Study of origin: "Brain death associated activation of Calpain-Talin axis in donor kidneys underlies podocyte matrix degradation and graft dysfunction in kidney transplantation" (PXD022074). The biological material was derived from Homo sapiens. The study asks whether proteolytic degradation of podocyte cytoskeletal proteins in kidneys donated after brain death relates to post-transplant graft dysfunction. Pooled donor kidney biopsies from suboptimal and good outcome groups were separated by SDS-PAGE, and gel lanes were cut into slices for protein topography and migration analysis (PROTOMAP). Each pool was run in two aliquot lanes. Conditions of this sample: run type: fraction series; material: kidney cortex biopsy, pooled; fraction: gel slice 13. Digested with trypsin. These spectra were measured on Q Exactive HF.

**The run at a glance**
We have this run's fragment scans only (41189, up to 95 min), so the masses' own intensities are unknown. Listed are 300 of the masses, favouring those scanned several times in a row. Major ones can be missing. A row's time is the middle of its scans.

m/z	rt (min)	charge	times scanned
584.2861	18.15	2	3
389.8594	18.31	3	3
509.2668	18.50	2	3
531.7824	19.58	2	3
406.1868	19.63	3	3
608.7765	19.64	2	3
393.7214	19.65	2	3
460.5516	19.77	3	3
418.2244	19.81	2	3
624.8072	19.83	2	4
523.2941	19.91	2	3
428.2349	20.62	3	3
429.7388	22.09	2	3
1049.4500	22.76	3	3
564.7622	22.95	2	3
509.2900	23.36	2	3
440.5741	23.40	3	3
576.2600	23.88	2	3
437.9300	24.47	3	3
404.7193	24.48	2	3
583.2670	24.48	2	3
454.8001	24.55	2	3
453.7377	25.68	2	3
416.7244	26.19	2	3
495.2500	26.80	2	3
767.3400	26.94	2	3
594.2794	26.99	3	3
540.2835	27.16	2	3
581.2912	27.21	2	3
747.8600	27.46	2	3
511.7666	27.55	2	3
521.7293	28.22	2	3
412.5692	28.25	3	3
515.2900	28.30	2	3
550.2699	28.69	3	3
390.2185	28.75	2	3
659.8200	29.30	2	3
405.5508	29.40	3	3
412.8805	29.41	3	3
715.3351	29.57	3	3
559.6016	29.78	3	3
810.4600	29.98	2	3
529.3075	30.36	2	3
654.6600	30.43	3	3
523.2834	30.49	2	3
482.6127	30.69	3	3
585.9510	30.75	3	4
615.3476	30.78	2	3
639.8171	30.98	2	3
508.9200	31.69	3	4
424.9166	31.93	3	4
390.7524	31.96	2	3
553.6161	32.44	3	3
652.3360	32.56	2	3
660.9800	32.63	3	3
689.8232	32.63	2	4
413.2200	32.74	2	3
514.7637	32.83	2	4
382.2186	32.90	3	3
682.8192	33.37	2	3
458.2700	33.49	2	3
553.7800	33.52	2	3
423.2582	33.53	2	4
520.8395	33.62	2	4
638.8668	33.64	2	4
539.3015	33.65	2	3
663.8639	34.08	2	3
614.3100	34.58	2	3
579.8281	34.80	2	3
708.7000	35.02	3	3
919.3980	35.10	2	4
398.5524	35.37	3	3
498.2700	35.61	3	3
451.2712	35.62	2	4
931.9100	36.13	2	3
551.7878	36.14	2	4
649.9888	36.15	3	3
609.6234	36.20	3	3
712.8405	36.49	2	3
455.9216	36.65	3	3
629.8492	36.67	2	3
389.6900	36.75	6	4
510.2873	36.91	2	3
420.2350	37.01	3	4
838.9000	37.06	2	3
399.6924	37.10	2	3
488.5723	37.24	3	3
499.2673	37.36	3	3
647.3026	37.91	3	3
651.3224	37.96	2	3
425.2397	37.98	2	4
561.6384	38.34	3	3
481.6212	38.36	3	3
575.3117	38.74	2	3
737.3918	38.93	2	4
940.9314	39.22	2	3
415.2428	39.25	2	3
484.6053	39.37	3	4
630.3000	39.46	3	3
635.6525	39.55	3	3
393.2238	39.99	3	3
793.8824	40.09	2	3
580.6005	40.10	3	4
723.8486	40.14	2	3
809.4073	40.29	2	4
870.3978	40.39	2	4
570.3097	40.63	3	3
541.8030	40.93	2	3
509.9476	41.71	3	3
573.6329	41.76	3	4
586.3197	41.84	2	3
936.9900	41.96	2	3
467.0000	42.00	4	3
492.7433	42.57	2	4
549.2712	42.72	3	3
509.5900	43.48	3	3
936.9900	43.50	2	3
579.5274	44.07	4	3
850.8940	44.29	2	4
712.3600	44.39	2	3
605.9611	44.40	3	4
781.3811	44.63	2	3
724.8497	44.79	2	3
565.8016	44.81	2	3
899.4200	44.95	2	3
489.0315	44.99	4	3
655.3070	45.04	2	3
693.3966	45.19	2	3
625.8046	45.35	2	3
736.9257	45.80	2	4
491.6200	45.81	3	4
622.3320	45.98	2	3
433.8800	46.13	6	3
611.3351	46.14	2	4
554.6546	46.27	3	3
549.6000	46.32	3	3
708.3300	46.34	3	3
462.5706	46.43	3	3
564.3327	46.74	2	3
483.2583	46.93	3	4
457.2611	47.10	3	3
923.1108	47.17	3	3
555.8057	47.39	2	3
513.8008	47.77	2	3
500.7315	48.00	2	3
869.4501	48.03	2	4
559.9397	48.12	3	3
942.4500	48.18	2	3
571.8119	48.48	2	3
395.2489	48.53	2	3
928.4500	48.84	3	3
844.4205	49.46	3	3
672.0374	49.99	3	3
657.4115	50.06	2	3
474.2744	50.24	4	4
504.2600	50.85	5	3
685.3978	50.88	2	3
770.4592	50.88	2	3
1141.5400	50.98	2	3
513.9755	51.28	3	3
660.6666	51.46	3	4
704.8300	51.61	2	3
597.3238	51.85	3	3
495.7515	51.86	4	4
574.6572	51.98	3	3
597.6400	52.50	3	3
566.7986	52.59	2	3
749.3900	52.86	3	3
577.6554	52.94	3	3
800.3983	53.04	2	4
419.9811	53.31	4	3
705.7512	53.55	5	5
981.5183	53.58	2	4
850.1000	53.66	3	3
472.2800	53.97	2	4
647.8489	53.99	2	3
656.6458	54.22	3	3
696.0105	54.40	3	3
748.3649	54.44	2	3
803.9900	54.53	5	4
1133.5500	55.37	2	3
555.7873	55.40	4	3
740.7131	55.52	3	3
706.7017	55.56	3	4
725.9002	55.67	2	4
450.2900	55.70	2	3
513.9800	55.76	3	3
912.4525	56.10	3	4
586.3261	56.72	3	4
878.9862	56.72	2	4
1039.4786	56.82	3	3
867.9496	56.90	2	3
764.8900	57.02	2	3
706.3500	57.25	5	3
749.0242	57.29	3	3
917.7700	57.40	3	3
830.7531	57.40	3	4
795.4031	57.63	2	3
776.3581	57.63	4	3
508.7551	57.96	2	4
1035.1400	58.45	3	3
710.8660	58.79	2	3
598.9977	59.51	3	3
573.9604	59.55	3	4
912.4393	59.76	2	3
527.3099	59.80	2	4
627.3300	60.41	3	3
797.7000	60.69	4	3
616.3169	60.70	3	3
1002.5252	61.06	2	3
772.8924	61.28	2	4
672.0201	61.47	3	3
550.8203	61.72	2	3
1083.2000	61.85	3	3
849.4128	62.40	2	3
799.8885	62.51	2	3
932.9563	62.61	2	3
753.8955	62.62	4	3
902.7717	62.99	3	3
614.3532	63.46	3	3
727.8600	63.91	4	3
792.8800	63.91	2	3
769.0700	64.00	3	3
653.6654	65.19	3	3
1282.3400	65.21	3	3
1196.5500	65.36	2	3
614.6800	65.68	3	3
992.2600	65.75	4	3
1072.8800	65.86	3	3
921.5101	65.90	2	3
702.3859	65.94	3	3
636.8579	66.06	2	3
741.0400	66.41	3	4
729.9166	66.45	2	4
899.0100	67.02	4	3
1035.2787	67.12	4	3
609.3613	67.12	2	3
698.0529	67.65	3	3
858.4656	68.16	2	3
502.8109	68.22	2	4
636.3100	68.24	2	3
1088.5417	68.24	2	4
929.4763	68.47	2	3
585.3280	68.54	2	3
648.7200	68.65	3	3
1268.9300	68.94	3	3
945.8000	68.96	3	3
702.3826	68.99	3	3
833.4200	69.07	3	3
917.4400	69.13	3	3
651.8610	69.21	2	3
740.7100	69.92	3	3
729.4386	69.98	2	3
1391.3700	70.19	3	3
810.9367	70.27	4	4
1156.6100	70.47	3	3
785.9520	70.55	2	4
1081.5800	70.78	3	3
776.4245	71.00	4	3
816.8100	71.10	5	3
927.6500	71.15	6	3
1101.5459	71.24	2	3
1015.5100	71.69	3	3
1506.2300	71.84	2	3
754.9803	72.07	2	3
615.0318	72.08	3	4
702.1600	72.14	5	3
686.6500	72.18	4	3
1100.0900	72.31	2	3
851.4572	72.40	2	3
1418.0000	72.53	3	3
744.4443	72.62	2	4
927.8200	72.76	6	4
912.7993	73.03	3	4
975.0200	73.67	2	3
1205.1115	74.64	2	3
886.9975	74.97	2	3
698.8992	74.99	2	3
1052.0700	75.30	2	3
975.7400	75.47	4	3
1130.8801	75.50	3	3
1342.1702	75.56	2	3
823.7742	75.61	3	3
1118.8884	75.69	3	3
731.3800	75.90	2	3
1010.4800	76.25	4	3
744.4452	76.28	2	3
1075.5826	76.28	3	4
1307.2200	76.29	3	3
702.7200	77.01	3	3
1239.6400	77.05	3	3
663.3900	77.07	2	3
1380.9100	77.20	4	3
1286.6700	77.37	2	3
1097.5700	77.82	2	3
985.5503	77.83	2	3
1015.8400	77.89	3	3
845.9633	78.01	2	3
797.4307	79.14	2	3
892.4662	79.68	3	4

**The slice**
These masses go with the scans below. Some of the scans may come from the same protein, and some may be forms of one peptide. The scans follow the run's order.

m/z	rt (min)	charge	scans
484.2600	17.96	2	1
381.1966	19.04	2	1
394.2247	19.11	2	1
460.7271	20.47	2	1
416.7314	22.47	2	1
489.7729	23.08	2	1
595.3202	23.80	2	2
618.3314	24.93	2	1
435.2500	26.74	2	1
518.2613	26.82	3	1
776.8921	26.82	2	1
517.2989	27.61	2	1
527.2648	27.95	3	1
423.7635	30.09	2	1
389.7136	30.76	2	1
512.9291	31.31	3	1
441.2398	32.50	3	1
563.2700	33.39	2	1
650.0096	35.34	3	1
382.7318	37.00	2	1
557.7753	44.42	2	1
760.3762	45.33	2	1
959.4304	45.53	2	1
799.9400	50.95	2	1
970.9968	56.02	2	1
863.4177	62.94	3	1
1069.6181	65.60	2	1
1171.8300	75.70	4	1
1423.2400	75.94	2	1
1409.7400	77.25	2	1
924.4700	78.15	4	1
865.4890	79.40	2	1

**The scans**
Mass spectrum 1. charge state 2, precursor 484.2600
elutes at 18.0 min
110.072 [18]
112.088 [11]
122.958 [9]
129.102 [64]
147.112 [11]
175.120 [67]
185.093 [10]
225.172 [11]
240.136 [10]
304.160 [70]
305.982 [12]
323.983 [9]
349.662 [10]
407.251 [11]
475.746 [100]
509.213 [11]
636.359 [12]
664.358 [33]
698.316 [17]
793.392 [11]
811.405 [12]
Interpretation: RLHQEER (90%)
Fragment annotation: y1+ = 175.12; y2+ = 304.16; y5+ = 698.32; y5++ = 349.66; y6+ = 811.41; b3+ = 407.25; b5+ = 664.36; b6+ = 793.39; a5+ = 636.36; precursor-NH3++ = 475.75; H immonium = 110.07; R-NH3 immonium = 112.09

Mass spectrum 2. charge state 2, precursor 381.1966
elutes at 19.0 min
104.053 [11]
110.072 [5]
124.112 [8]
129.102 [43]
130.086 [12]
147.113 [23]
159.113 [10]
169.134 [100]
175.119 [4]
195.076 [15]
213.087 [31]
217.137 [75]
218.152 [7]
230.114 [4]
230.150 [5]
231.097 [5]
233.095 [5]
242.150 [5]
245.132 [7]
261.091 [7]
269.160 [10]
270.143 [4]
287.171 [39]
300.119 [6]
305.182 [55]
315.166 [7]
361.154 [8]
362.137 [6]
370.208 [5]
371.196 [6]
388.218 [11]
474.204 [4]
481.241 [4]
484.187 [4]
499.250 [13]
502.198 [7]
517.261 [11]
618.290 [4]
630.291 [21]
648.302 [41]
Interpretation: IMPDSAK (98%)
Fragment annotation: y1+ = 147.11; y2+ = 218.15; y3+ = 305.18; y5+ = 517.26; y6+ = 648.30; b2+ = 245.13; y1-H2O+ = 129.10; y1-NH3+ = 130.09; y3-H2O+ = 287.17; y5-H2O+ = 499.25; y6-H2O+ = 630.29; a2+ = 217.14; PD internal = 213.09; PDS internal = 300.12; M immonium = 104.05

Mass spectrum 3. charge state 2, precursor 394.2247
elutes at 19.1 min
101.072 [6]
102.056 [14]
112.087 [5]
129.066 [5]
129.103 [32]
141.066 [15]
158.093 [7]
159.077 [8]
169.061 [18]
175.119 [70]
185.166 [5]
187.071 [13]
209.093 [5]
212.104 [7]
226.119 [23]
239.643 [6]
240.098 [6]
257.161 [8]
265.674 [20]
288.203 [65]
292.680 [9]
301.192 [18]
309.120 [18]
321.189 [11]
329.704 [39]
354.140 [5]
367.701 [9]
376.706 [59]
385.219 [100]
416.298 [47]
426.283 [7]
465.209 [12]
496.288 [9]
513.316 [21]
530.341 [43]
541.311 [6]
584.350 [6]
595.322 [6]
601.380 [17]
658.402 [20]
Interpretation: EGANKLR (99%)
Fragment annotation: y1+ = 175.12; y2+ = 288.20; y3+ = 416.30; y4+ = 530.34; y4++ = 265.67; y5+ = 601.38; y5++ = 301.19; y6+ = 658.40; y6++ = 329.70; b2+ = 187.07; y1-NH3+ = 158.09; y4-NH3+ = 513.32; y4-NH3++ = 257.16; y5-NH3+ = 584.35; y5-NH3++ = 292.68; y6-NH3++ = 321.19; b2-H2O+ = 169.06; b3-H2O+ = 240.10; b4-H2O+ = 354.14; b6-H2O+ = 595.32; a1+ = 102.06; a2+ = 159.08; precursor-H2O++ = 385.22; GA-CO internal = 101.07; GA internal = 129.07; R-NH3 immonium = 112.09

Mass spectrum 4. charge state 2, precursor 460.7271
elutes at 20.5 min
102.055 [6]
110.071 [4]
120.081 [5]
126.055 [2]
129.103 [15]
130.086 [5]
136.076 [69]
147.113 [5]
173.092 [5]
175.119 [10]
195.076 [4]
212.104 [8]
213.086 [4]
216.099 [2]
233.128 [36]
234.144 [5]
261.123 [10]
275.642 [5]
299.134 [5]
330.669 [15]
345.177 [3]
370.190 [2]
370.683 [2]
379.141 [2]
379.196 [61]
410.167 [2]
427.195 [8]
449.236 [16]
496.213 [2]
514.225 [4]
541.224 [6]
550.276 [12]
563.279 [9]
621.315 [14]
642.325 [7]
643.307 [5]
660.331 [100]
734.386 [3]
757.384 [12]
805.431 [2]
Interpretation: YPPNSQSK (99%)
Fragment annotation: y1+ = 147.11; y2+ = 234.14; y4+ = 449.24; y5+ = 563.28; y6+ = 660.33; y6++ = 330.67; y7+ = 757.38; y7++ = 379.20; b2+ = 261.12; y1-H2O+ = 129.10; y1-NH3+ = 130.09; y3-NH3+ = 345.18; y6-H2O+ = 642.33; y6-NH3+ = 643.31; y7-H2O++ = 370.19; y7-NH3++ = 370.68; a2+ = 233.13; PN internal = 212.10; SQ internal = 216.10; PNS internal = 299.13; PNSQ internal = 427.20; PNSQS internal = 514.23; Y immonium = 136.08

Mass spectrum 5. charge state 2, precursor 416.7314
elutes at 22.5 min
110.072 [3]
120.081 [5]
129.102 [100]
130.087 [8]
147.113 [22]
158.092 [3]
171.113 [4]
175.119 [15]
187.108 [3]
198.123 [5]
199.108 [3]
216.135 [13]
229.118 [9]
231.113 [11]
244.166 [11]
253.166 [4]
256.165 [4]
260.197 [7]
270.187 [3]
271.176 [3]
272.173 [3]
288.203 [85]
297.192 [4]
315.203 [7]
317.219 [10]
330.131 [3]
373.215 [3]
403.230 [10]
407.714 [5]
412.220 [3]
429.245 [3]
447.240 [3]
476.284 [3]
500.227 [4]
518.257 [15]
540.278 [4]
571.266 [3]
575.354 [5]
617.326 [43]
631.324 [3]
Interpretation: SKVDDLR (99%)
Fragment annotation: y1+ = 175.12; y2+ = 288.20; y3+ = 403.23; y4+ = 518.26; y5+ = 617.33; y6++ = 373.22; b2+ = 216.14; b3+ = 315.20; y1-NH3+ = 158.09; y2-NH3+ = 271.18; b2-H2O+ = 198.12; b2-NH3+ = 199.11; b3-H2O+ = 297.19; b4-H2O+ = 412.22; DL internal = 229.12; VDD internal = 330.13

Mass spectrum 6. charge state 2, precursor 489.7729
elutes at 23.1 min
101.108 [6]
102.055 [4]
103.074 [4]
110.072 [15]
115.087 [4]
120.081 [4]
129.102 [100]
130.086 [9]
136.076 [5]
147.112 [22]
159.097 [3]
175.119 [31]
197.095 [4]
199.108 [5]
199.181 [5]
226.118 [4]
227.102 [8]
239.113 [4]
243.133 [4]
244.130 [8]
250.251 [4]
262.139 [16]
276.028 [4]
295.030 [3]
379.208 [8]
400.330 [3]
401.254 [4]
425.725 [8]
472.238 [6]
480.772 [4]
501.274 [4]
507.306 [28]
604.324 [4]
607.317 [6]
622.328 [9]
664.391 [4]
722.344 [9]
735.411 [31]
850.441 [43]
Interpretation: KDLDGFRK (99%)
Fragment annotation: y1+ = 147.11; y4+ = 507.31; y5+ = 622.33; y6+ = 735.41; y7+ = 850.44; y7++ = 425.73; b2+ = 244.13; b4+ = 472.24; y1-H2O+ = 129.10; y1-NH3+ = 130.09; y5-H2O+ = 604.32; b2-H2O+ = 226.12; b2-NH3+ = 227.10; a1+ = 101.11; precursor-H2O++ = 480.77; F immonium = 120.08

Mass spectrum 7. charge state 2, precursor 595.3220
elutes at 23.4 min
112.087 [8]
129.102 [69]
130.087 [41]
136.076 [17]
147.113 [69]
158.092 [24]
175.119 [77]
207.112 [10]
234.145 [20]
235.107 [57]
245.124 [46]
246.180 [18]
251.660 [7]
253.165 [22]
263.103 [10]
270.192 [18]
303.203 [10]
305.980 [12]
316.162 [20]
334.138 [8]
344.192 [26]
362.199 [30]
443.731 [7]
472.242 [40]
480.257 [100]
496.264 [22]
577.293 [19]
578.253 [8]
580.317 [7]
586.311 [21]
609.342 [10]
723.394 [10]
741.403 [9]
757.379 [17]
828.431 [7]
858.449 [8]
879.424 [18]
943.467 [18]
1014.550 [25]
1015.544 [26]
Compared with scan 4, this peptide measures about 269.19 Da heavier. The peaks in common include scan 4's y1+, y2+ and y7+.
Interpretation: LRYPPNSQSK (99%)
Fragment annotation: y1+ = 147.11; y2+ = 234.15; y3+ = 362.20; y7+ = 757.38; b2+ = 270.19; b6+ = 741.40; b7+ = 828.43; y1-H2O+ = 129.10; y1-NH3+ = 130.09; y3-H2O+ = 344.19; b2-NH3+ = 253.17; b5-H2O+ = 609.34; b6-H2O+ = 723.39; precursor-H2O++ = 586.31; R-NH3 immonium = 112.09; Y immonium = 136.08

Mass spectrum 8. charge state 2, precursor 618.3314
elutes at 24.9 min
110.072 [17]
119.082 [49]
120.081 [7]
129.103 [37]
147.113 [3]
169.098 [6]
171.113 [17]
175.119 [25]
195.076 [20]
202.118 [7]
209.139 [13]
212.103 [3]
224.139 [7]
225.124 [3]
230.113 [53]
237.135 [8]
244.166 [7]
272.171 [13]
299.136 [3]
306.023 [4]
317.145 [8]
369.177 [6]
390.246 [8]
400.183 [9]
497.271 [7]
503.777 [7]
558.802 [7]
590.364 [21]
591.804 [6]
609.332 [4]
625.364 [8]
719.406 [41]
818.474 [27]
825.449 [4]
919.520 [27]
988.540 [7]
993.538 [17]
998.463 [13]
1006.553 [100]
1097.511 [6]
Interpretation: TQSTVESLSKR (99%)
Fragment annotation: y1+ = 175.12; y3+ = 390.25; y5+ = 590.36; y6+ = 719.41; y7+ = 818.47; y8+ = 919.52; y9+ = 1006.55; y9++ = 503.78; b2+ = 230.11; b3+ = 317.15; y9-H2O+ = 988.54; y10-H2O++ = 558.80; b2-H2O+ = 212.10; b3-H2O+ = 299.14; b4-H2O+ = 400.18; a2+ = 202.12; precursor-H2O++ = 609.33

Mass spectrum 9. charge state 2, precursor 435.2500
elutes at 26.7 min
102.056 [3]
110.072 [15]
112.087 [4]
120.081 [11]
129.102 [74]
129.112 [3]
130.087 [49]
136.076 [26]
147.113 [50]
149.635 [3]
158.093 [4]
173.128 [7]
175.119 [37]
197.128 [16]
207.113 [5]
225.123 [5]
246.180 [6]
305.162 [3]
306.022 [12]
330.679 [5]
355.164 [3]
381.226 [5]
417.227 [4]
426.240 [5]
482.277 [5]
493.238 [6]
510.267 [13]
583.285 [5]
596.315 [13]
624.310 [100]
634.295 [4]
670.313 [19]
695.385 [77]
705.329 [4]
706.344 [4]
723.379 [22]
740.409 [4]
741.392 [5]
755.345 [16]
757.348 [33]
Interpretation: (pyro)-QLRENVK (90%)
Fragment annotation: y1+ = 147.11; y2+ = 246.18; b2+ = 225.12; b3+ = 381.23; b4+ = 510.27; b5+ = 624.31; b6+ = 723.38; y1-H2O+ = 129.10; y1-NH3+ = 130.09; b2-H2O+ = 207.11; b4-NH3+ = 493.24; a2+ = 197.13; a5+ = 596.32; a6+ = 695.39; precursor-H2O++ = 426.24; E immonium = 102.06; R-NH3 immonium = 112.09; R immonium = 129.11

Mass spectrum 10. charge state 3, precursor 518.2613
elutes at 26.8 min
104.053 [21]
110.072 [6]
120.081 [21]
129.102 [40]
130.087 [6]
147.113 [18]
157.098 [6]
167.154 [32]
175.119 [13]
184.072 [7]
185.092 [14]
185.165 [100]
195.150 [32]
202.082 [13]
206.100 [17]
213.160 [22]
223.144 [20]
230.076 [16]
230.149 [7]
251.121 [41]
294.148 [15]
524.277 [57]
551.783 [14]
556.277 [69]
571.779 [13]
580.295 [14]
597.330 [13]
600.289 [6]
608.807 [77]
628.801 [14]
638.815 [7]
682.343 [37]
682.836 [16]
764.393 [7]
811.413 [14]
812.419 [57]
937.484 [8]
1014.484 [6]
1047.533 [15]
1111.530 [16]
Interpretation: VINDPSYKENVM(ox)K (99%)
Fragment annotation: y1+ = 147.11; y2+ = 294.15; y6+ = 764.39; y8+ = 1014.48; y9+ = 1111.53; y9++ = 556.28; b2+ = 213.16; y1-H2O+ = 129.10; y1-NH3+ = 130.09; y2-CH4SO+ = 230.15; y9-CH4SO++ = 524.28; b2-H2O+ = 195.15; b10-H2O++ = 571.78; a2+ = 185.17; M immonium = 104.05

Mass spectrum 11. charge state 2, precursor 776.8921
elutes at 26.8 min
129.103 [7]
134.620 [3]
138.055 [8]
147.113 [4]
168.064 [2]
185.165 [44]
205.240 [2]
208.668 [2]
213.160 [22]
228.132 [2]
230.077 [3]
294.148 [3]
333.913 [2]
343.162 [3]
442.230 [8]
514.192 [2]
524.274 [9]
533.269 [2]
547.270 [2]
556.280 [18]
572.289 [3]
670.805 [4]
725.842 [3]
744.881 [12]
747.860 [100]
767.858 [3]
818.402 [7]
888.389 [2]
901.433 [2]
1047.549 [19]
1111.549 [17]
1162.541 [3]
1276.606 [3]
Same neutral mass as scan 10, in a different charge state and at about the same time. Shared peaks include that scan's b2+, y1+, y2+, y9+ and y9++.
Interpretation: VINDPSYKENVM(ox)K (90%)
Fragment annotation: y1+ = 147.11; y2+ = 294.15; y9+ = 1111.55; y9++ = 556.28; y11++ = 670.81; b2+ = 213.16; b4+ = 442.23; y1-H2O+ = 129.10; y9-CH4SO+ = 1047.55; y9-CH4SO++ = 524.27; y9-H2O++ = 547.27; a2+ = 185.17; IND internal = 343.16

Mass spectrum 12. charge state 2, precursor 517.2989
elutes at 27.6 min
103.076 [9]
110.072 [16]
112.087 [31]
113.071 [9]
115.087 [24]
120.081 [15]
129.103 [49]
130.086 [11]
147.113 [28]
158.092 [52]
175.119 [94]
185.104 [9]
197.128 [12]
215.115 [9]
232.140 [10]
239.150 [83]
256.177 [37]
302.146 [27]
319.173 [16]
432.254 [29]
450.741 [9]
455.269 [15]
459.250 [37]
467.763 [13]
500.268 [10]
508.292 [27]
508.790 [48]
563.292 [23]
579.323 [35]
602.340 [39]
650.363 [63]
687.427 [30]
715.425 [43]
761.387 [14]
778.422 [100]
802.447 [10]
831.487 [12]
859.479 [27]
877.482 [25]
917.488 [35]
Interpretation: VRQAFLSGR (99%)
Fragment annotation: y1+ = 175.12; y2+ = 232.14; y3+ = 319.17; y4+ = 432.25; y5+ = 579.32; y6+ = 650.36; y7+ = 778.42; y8++ = 467.76; b2+ = 256.18; b4+ = 455.27; b5+ = 602.34; b6+ = 715.43; b7+ = 802.45; b8+ = 859.48; y1-NH3+ = 158.09; y2-NH3+ = 215.12; y3-NH3+ = 302.15; y7-NH3+ = 761.39; y8-NH3+ = 917.49; y8-NH3++ = 459.25; b2-NH3+ = 239.15; a6+ = 687.43; a8+ = 831.49; precursor-H2O++ = 508.29; precursor-NH3++ = 508.79; R-NH3 immonium = 112.09; F immonium = 120.08

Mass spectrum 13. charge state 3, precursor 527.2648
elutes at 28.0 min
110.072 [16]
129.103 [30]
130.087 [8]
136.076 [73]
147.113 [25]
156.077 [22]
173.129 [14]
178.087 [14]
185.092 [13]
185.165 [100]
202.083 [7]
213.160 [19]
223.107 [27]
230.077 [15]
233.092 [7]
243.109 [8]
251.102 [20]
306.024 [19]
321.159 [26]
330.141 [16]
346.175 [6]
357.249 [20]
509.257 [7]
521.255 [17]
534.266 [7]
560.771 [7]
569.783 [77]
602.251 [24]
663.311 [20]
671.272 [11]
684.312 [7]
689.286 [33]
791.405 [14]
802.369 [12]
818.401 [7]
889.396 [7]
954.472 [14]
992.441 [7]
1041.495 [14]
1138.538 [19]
Interpretation: not identified

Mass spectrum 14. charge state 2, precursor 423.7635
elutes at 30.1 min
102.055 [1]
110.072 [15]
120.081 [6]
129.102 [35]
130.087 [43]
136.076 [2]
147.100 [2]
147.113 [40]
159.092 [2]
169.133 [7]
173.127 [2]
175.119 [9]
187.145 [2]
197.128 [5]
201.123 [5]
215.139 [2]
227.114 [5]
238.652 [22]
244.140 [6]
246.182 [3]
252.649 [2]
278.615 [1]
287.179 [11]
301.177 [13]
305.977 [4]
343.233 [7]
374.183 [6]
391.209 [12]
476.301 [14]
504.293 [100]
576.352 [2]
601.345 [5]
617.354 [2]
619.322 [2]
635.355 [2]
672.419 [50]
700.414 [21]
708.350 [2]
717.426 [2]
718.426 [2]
Interpretation: SRFLPVK (98%)
Fragment annotation: y1+ = 147.11; y2+ = 246.18; y3+ = 343.23; b2+ = 244.14; b3+ = 391.21; b4+ = 504.29; b4++ = 252.65; b5+ = 601.35; b5++ = 301.18; b6+ = 700.41; y1-H2O+ = 129.10; y1-NH3+ = 130.09; b2-NH3+ = 227.11; b3-NH3+ = 374.18; a4+ = 476.30; a6+ = 672.42; PV-CO internal = 169.13; PV internal = 197.13; F immonium = 120.08

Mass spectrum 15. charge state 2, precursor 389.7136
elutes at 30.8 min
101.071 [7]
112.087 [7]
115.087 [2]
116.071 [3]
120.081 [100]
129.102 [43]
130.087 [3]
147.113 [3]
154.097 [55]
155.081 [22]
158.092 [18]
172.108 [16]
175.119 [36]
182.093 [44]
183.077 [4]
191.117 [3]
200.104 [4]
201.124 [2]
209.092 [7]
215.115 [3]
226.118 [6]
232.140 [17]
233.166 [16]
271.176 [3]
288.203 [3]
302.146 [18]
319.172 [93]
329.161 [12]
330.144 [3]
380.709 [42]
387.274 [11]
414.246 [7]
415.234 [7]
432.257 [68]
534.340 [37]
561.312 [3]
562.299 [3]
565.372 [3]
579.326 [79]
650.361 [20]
Relative to scan 12, the neutral mass is about 255.17 Da lighter. Shared peaks include that scan's y1+, y2+, y3+, y4+, y5+ and y6+. Shifted by that mass: that scan's b4+ to 200.10 (b2+ here).
Interpretation: QAFLSGR (99%)
Fragment annotation: y1+ = 175.12; y2+ = 232.14; y3+ = 319.17; y4+ = 432.26; y5+ = 579.33; y6+ = 650.36; b2+ = 200.10; y1-NH3+ = 158.09; y2-NH3+ = 215.12; y3-NH3+ = 302.15; y4-H2O+ = 414.25; y4-NH3+ = 415.23; y5-H2O+ = 561.31; y5-NH3+ = 562.30; b2-H2O+ = 182.09; b2-NH3+ = 183.08; b3-H2O+ = 329.16; b3-NH3+ = 330.14; a1+ = 101.07; a2+ = 172.11; precursor-H2O++ = 380.71; LS internal = 201.12; R-NH3 immonium = 112.09; F immonium = 120.08

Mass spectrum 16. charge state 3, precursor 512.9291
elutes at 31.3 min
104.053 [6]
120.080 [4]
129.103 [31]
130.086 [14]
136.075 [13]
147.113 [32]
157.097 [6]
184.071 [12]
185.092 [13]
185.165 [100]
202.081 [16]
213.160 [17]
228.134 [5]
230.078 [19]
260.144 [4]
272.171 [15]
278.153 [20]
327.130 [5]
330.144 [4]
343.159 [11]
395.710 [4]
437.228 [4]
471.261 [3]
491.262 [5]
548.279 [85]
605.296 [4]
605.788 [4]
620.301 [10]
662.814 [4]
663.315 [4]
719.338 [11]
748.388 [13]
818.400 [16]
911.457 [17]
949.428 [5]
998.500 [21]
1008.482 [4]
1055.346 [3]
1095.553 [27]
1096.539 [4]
Against scan 10, this peptide measures about 16.00 Da lighter. Recurring here: scan 10's b2+ and y1+. Shifted by that mass, divided by the ion's charge: scan 10's y2+ to 278.15, y6+ to 748.39, y8+ to 998.50, y9+ to 1095.55, y9++ to 548.28.
Interpretation: VINDPSYKENVMK (99%)
Fragment annotation: y1+ = 147.11; y2+ = 278.15; y4+ = 491.26; y5+ = 620.30; y6+ = 748.39; y7+ = 911.46; y8+ = 998.50; y9+ = 1095.55; y9++ = 548.28; y10++ = 605.79; y11++ = 662.81; b2+ = 213.16; y1-H2O+ = 129.10; y1-NH3+ = 130.09; y2-H2O+ = 260.14; a2+ = 185.17; PS-CO internal = 157.10; PS internal = 185.09; ND-CO internal = 202.08; IN internal = 228.13; ND internal = 230.08; NDP internal = 327.13; IND internal = 343.16; PSYKE internal = 605.30; PSYKEN internal = 719.34; M immonium = 104.05; Y immonium = 136.08; y11++ iso1 = 663.32

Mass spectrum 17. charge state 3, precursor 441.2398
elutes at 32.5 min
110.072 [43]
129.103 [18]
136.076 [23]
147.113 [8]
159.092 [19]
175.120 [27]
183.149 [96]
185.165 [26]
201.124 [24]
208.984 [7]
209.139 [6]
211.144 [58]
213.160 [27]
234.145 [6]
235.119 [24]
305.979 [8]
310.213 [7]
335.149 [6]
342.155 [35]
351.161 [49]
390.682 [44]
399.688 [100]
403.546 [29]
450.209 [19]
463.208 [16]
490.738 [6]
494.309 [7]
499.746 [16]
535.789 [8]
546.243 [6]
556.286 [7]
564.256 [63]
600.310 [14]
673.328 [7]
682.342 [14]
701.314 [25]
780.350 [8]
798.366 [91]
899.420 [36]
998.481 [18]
Interpretation: LPLVTPHTQC(cam)R (99%)
Fragment annotation: y1+ = 175.12; y2+ = 335.15; y3+ = 463.21; y4+ = 564.26; y5+ = 701.31; y5++ = 351.16; y6+ = 798.37; y6++ = 399.69; y7+ = 899.42; y7++ = 450.21; y8+ = 998.48; y8++ = 499.75; y9++ = 556.29; y10+++ = 403.55; b2+ = 211.14; y4-H2O+ = 546.24; y5-H2O++ = 342.16; y6-H2O+ = 780.35; y6-H2O++ = 390.68; y8-H2O++ = 490.74; a2+ = 183.15; LV-CO internal = 185.17; VT internal = 201.12; LV internal = 213.16; PH internal = 235.12; PLV internal = 310.21; H immonium = 110.07

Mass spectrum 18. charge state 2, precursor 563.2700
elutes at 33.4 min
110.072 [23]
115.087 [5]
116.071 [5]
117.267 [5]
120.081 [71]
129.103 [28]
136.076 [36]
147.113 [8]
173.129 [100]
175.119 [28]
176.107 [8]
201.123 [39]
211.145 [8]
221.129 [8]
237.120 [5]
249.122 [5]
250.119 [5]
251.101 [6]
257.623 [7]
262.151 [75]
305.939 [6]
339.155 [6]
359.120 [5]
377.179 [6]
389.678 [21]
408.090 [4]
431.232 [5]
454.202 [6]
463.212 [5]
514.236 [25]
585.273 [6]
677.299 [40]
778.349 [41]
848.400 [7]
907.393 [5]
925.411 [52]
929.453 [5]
Interpretation: SLFTYHDSR (99%)
Fragment annotation: y1+ = 175.12; y2+ = 262.15; y3+ = 377.18; y4+ = 514.24; y4++ = 257.62; y5+ = 677.30; y5++ = 339.16; y6+ = 778.35; y6++ = 389.68; y7+ = 925.41; y7++ = 463.21; b2+ = 201.12; y7-H2O++ = 454.20; b4-H2O+ = 431.23; a2+ = 173.13; FT-CO internal = 221.13; FT internal = 249.12; H immonium = 110.07; F immonium = 120.08; Y immonium = 136.08

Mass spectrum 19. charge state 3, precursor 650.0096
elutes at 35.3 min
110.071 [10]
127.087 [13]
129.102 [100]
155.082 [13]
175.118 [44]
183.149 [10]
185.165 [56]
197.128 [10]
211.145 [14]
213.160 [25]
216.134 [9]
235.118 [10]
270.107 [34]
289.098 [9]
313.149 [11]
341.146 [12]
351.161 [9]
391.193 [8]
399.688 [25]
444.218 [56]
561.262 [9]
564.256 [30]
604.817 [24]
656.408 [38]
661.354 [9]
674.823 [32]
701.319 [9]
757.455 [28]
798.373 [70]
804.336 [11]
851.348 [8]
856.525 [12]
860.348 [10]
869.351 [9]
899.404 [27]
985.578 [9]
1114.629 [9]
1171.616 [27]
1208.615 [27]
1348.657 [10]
Compared with scan 17, this peptide measures about 626.31 Da heavier. The peaks in common include that scan's y1+, y4+, y5+, y5++, y6+, y6++ and y7+.
Interpretation: GPDAASKLPLVTPHTQC(cam)R (99%)
Fragment annotation: y1+ = 175.12; y4+ = 564.26; y5+ = 701.32; y5++ = 351.16; y6+ = 798.37; y6++ = 399.69; y7+ = 899.40; y10+ = 1208.62; y10++ = 604.82; y11++ = 661.35; b2+ = 155.08; b3+ = 270.11; b4+ = 341.15; a2+ = 127.09; a4+ = 313.15; LP-CO internal = 183.15; LV-CO internal = 185.17; LP internal = 211.15; LV internal = 213.16; SK internal = 216.13; PH internal = 235.12; QC(cam) internal = 289.10; H immonium = 110.07

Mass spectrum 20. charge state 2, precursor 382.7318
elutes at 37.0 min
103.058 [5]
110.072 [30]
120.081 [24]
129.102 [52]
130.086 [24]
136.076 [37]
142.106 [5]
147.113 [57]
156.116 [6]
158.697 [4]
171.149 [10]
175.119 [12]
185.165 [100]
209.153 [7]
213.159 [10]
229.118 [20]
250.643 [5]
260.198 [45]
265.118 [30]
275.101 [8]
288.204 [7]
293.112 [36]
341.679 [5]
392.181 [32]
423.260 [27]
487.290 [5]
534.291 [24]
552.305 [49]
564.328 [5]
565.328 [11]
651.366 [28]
Interpretation: unassigned

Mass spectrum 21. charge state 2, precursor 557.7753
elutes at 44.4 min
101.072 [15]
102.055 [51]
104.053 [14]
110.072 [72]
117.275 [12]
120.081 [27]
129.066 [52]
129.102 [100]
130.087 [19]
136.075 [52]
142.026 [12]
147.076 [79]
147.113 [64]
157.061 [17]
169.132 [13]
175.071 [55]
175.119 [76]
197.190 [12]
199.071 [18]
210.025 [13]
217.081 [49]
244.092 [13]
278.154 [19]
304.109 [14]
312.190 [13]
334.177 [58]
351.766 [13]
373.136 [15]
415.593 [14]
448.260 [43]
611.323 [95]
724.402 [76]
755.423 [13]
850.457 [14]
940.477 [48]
Interpretation: SSSEIYGLMK (99%)
Fragment annotation: y1+ = 147.11; y2+ = 278.15; y4+ = 448.26; y5+ = 611.32; y6+ = 724.40; y8+ = 940.48; b2+ = 175.07; y1-H2O+ = 129.10; y1-NH3+ = 130.09; b2-H2O+ = 157.06; b3-H2O+ = 244.09; b4-H2O+ = 373.14; a2+ = 147.08; SE-H2O internal = 199.07; SE internal = 217.08; IYG internal = 334.18; E immonium = 102.06; M immonium = 104.05; Y immonium = 136.08

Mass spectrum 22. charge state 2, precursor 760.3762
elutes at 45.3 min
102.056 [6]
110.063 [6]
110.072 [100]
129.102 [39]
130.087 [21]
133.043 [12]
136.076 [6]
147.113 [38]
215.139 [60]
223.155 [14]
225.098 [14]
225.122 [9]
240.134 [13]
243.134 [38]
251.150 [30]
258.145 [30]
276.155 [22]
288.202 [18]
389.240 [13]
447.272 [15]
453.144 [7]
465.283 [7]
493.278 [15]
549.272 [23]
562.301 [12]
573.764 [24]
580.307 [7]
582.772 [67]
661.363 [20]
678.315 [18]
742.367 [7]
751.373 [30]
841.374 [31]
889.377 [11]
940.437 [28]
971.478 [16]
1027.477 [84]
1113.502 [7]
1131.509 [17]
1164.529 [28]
Interpretation: EILHSVYEC(cam)IEK (99%)
Fragment annotation: y1+ = 147.11; y2+ = 276.16; y3+ = 389.24; y4+ = 549.27; y5+ = 678.32; y6+ = 841.37; y7+ = 940.44; y8+ = 1027.48; y9+ = 1164.53; y9++ = 582.77; b2+ = 243.13; b4+ = 493.28; b5+ = 580.31; b8+ = 971.48; b9+ = 1131.51; y1-H2O+ = 129.10; y1-NH3+ = 130.09; y2-H2O+ = 258.15; y9-H2O++ = 573.76; b2-H2O+ = 225.12; b5-H2O+ = 562.30; b6-H2O+ = 661.36; b9-H2O+ = 1113.50; a1+ = 102.06; a2+ = 215.14; a4+ = 465.28; precursor-H2O++ = 751.37; LH-CO internal = 223.16; HS internal = 225.10; LH internal = 251.15; YEC(cam) internal = 453.14; H immonium = 110.07; C(cam) immonium = 133.04; Y immonium = 136.08

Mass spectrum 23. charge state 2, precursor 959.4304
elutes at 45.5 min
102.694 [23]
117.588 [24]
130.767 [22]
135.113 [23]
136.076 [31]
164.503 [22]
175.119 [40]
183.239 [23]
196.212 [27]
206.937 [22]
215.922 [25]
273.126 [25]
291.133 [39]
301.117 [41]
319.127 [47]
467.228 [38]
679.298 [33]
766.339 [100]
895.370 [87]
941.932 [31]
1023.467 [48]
Interpretation: (ac)-EFYGENIKESPDYER (85%)
Fragment annotation: y1+ = 175.12; y3+ = 467.23; y5+ = 679.30; y6+ = 766.34; b2+ = 319.13; b7+ = 895.37; b8+ = 1023.47; b2-H2O+ = 301.12; a2+ = 291.13; Y immonium = 136.08

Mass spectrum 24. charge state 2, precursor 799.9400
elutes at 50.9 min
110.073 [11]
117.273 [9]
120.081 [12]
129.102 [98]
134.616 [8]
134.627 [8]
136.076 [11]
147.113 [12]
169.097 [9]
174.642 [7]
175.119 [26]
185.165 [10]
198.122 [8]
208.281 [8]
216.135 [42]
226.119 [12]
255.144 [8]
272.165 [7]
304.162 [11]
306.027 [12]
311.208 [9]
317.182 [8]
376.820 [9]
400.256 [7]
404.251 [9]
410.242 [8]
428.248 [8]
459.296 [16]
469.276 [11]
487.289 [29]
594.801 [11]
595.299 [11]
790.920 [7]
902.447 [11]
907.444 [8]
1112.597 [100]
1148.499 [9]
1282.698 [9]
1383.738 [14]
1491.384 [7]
Interpretation: SKTGLPLSTYFSAVK (90%)
Fragment annotation: y1+ = 147.11; y4+ = 404.25; y8+ = 902.45; y10+ = 1112.60; y12+ = 1282.70; y13+ = 1383.74; b2+ = 216.14; b3+ = 317.18; b5+ = 487.29; y1-H2O+ = 129.10; b2-H2O+ = 198.12; b5-H2O+ = 469.28; KTGL internal = 400.26; F immonium = 120.08; Y immonium = 136.08

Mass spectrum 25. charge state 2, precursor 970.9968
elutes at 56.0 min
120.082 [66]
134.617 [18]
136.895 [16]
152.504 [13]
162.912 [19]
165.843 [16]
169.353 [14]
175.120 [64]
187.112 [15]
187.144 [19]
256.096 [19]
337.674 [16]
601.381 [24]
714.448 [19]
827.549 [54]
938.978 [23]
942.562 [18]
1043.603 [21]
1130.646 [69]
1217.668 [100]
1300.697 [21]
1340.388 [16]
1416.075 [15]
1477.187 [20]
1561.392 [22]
Interpretation: VDFNTM(ox)SSTDLLNALKR (90%)
Fragment annotation: y1+ = 175.12; y5+ = 601.38; y6+ = 714.45; y7+ = 827.55; y8+ = 942.56; y9+ = 1043.60; y10+ = 1130.65; y11+ = 1217.67; precursor-CH4SO++ = 938.98; F immonium = 120.08

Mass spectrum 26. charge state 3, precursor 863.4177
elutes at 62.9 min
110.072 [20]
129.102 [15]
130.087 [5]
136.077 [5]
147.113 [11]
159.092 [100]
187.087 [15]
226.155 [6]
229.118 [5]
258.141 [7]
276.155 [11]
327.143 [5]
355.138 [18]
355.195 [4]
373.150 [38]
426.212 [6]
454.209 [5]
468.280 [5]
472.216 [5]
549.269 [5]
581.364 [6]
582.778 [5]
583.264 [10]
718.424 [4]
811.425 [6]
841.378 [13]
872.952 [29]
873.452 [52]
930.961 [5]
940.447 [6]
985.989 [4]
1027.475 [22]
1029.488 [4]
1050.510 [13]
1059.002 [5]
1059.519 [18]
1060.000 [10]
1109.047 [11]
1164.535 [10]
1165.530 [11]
Against scan 22, the neutral mass is about 1068.49 Da heavier. Recurring here: scan 22's y1+, y2+, y4+, y6+, y7+, y8+, y9+ and y9++.
Interpretation: EGWVEQDPKEILHSVYEC(cam)IEK (99%)
Fragment annotation: y1+ = 147.11; y2+ = 276.16; y4+ = 549.27; y6+ = 841.38; y7+ = 940.45; y8+ = 1027.48; y9+ = 1164.54; y9++ = 582.78; y14++ = 872.95; y17++ = 1059.00; b3+ = 373.15; b4+ = 472.22; y1-H2O+ = 129.10; y1-NH3+ = 130.09; y2-H2O+ = 258.14; y16-NH3++ = 985.99; y17-NH3++ = 1050.51; b3-H2O+ = 355.14; b4-H2O+ = 454.21; PK internal = 226.16; VE internal = 229.12; PKE internal = 355.20; PKEI internal = 468.28; PKEIL internal = 581.36; PKEILH internal = 718.42; H immonium = 110.07; Y immonium = 136.08; W immonium = 159.09; y14++ iso1 = 873.45; y9+ iso1 = 1165.53

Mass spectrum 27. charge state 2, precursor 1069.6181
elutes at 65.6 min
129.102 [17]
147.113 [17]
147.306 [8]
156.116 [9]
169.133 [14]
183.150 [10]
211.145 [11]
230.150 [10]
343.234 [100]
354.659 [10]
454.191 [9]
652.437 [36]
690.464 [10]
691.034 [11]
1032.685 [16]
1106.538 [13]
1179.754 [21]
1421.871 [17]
Interpretation: TKVMQEEIFGPILPIVPVK (90%)
Fragment annotation: y1+ = 147.11; y3+ = 343.23; y6+ = 652.44; y10+ = 1032.69; y11+ = 1179.75; y13+ = 1421.87; b2+ = 230.15; b9+ = 1106.54; y1-H2O+ = 129.10; PI-CO internal = 183.15; PI internal = 211.15

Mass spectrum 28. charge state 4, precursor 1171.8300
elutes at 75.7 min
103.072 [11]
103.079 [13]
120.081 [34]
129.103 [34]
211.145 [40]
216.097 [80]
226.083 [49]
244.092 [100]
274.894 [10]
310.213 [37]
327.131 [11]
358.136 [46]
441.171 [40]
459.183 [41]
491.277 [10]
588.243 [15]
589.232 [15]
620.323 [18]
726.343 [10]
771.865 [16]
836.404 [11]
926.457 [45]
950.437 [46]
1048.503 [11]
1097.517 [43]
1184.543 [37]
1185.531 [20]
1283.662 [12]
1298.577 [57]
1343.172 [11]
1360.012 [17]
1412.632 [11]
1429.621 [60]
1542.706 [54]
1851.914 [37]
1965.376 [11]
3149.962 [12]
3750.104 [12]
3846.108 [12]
Interpretation: NENTFLDLTVQQIEHLNKTYNTDVPLVLMNSFNTDEDTKK with an M+2 precursor (55%); NENTFLDLTVQQIEHLN(deam)KTYNTDVPLVLMNSFNTDEDTKK with an M+1 precursor (15%); NENTFLDLTVQQIEHLNKTYN(deam)TDVPLVLMNSFNTDEDTKK with an M+1 precursor (15%)
Fragment annotation (first sequence): y4+ = 491.28; y5+ = 620.32; y7+ = 836.40; y8+ = 950.44; y9+ = 1097.52; y10+ = 1184.54; y11+ = 1298.58; y12+ = 1429.62; y13+ = 1542.71; y13++ = 771.87; y16+ = 1851.91; y16++ = 926.46; y33+++ = 1283.66; b2+ = 244.09; b3+ = 358.14; b4+ = 459.18; b9+ = 1048.50; y1-H2O+ = 129.10; b2-H2O+ = 226.08; b4-H2O+ = 441.17; b5-H2O+ = 588.24; b5-NH3+ = 589.23; a2+ = 216.10; PL internal = 211.15; VPL internal = 310.21; F immonium = 120.08

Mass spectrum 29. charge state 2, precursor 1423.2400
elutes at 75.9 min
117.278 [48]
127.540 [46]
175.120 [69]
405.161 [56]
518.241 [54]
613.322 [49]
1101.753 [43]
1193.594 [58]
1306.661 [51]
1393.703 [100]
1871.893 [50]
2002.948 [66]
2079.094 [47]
Interpretation: TTSDLLLVMSN(deam)LYSLNAGSLTMSEKR (80%); TTSDLLLVMSNLYSLNAGSLTMSEKR with an M+1 precursor (10%)
Fragment annotation (first sequence): y1+ = 175.12; y11+ = 1193.59; y12+ = 1306.66; y13+ = 1393.70; y17+ = 1871.89; y18+ = 2002.95; b4+ = 405.16; b5+ = 518.24; b6-H2O+ = 613.32

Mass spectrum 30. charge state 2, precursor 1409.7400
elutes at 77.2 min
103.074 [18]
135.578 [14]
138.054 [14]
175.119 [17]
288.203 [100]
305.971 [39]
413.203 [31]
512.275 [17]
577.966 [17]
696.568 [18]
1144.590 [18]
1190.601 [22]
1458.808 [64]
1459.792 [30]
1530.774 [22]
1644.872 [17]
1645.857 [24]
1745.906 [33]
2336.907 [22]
Interpretation: ETTVVWDKITGEPLYNAVVWLDLR with an M+1 precursor (90%)
Fragment annotation: y1+ = 175.12; y2+ = 288.20; y12+ = 1458.81; y14+ = 1644.87; y15+ = 1745.91; y19++ = 1144.59; b4-H2O+ = 413.20; b5-H2O+ = 512.28

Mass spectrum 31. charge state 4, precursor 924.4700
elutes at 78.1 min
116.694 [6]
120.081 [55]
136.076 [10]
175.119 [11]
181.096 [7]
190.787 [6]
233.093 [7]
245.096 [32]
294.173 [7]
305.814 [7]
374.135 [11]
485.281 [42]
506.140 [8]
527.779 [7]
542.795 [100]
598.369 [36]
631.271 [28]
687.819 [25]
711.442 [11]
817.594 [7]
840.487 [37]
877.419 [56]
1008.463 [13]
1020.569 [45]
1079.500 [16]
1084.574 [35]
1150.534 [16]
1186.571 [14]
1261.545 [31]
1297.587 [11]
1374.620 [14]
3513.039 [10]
Interpretation: TMLFNIHSLEWDKQLC(cam)EFFGIPM(ox)EILPNVR with an M+1 precursor (85%)
Fragment annotation: y1+ = 175.12; y4+ = 485.28; y5+ = 598.37; y6+ = 711.44; y7+ = 840.49; y9+ = 1084.57; y9++ = 542.80; b2+ = 233.09; b10+ = 1186.57; PM(ox) internal = 245.10; PM(ox)E internal = 374.14; F immonium = 120.08

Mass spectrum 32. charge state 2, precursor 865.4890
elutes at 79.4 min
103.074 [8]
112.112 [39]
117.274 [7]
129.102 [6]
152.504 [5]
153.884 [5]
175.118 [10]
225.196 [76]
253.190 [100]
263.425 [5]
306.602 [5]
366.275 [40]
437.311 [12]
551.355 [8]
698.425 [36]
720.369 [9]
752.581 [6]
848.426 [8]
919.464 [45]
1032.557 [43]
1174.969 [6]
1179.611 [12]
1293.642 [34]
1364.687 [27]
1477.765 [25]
Interpretation: (+26)-ILLANFLAQTEALMR (90%)
Fragment annotation: y1+ = 175.12; y6+ = 720.37; y7+ = 848.43; y8+ = 919.46; y9+ = 1032.56; y10+ = 1179.61; y11+ = 1293.64; y12+ = 1364.69; y13+ = 1477.77; b2+ = 253.19; b3+ = 366.28; b4+ = 437.31; b5+ = 551.36; b6+ = 698.43; a1+ = 112.11; a2+ = 225.20

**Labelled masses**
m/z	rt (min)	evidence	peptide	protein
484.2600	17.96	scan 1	RLHQEER	SEPTIN10
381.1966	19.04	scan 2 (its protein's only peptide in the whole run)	IMPDSAK	PLCE1 (rests on one peptide)
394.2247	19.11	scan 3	EGANKLR	ALDH3A2
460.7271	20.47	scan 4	YPPNSQSK	ALDH3A2
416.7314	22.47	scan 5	SKVDDLR	PSMC1
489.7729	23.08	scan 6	KDLDGFRK	UGP2
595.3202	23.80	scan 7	LRYPPNSQSK	ALDH3A2
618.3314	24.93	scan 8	TQSTVESLSKR	GK (or a close relative)
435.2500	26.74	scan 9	(pyro)-QLRENVK	SRP54
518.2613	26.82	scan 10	VINDPSYKENVM(ox)K	UGT2B7 (or a close relative)
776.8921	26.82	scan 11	VINDPSYKENVM(ox)K	UGT2B7 (or a close relative)
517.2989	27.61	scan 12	VRQAFLSGR	ALDH3A2
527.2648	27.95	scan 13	unknown	-
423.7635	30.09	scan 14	SRFLPVK	UGP2
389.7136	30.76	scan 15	QAFLSGR	ALDH3A2
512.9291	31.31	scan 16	VINDPSYKENVMK	UGT2B7 (or a close relative)
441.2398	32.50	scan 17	LPLVTPHTQC(cam)R	PSMC1
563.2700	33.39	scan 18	SLFTYHDSR	SEPTIN10
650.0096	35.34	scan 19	GPDAASKLPLVTPHTQC(cam)R	PSMC1
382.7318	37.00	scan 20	unknown	-
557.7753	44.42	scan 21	SSSEIYGLMK	GK (or a close relative)
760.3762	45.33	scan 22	EILHSVYEC(cam)IEK	GK (or a close relative)
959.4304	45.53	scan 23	(ac)-EFYGENIKESPDYER	ALDH3A2
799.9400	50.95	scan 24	SKTGLPLSTYFSAVK	GK (or a close relative)
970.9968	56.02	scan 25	VDFNTM(ox)SSTDLLNALKR	UGT2B7
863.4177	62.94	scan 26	EGWVEQDPKEILHSVYEC(cam)IEK	GK (or a close relative)
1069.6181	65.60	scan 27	TKVMQEEIFGPILPIVPVK	ALDH3A2
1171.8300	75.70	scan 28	NENTFLDLTVQQIEHLNKTYNTDVPLVLMNSFNTDEDTKK with an M+2 precursor (uncertain)	UGP2, if the peptide is right
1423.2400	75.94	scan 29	TTSDLLLVMSN(deam)LYSLNAGSLTMSEKR (uncertain)	UGP2
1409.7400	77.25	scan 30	ETTVVWDKITGEPLYNAVVWLDLR with an M+1 precursor	GK (or a close relative)
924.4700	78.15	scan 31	TMLFNIHSLEWDKQLC(cam)EFFGIPM(ox)EILPNVR with an M+1 precursor	GK
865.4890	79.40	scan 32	(+26)-ILLANFLAQTEALMR	GPI

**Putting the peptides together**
- Scans 1 and 18: 2 peptides of Septin-10 (SEPTIN10, Q9P0V9). These scans cover residues 163-171 and 397-403 of its 454 residues.
- Scans 3, 4, 7, 12, 15, 23 and 27: 7 peptides of Aldehyde dehydrogenase family 3 member A2 (ALDH3A2, P51648). These scans cover residues 8-16, 267-281, 325-343 and 433-447 of its 485 residues.
- Scans 5, 17 and 19: 3 peptides of 26S proteasome regulatory subunit 4 (PSMC1, P62191). These scans cover residues 42-59 and 97-103 of its 440 residues.
- Scans 6, 14 and 29: 3 peptides of UTP--glucose-1-phosphate uridylyltransferase (UGP2, Q16851). These scans cover residues 53-60 and 390-422 of its 508 residues. Scan 28 may belong here too.
- Scans 8, 21, 22, 24, 26, 30 and 31: 7 peptides of Glycerol kinase (GK, P32189). These scans cover residues 50-70, 95-129, 139-153 and 205-244 of its 559 residues. 6 of the peptides could also come from a close relative.
- Scans 10, 11, 16 and 25: 2 peptides of UDP-glucuronosyltransferase 2B7 (UGT2B7, P16662). These scans cover residues 415-444 of its 529 residues. 1 of the peptides could also come from a close relative.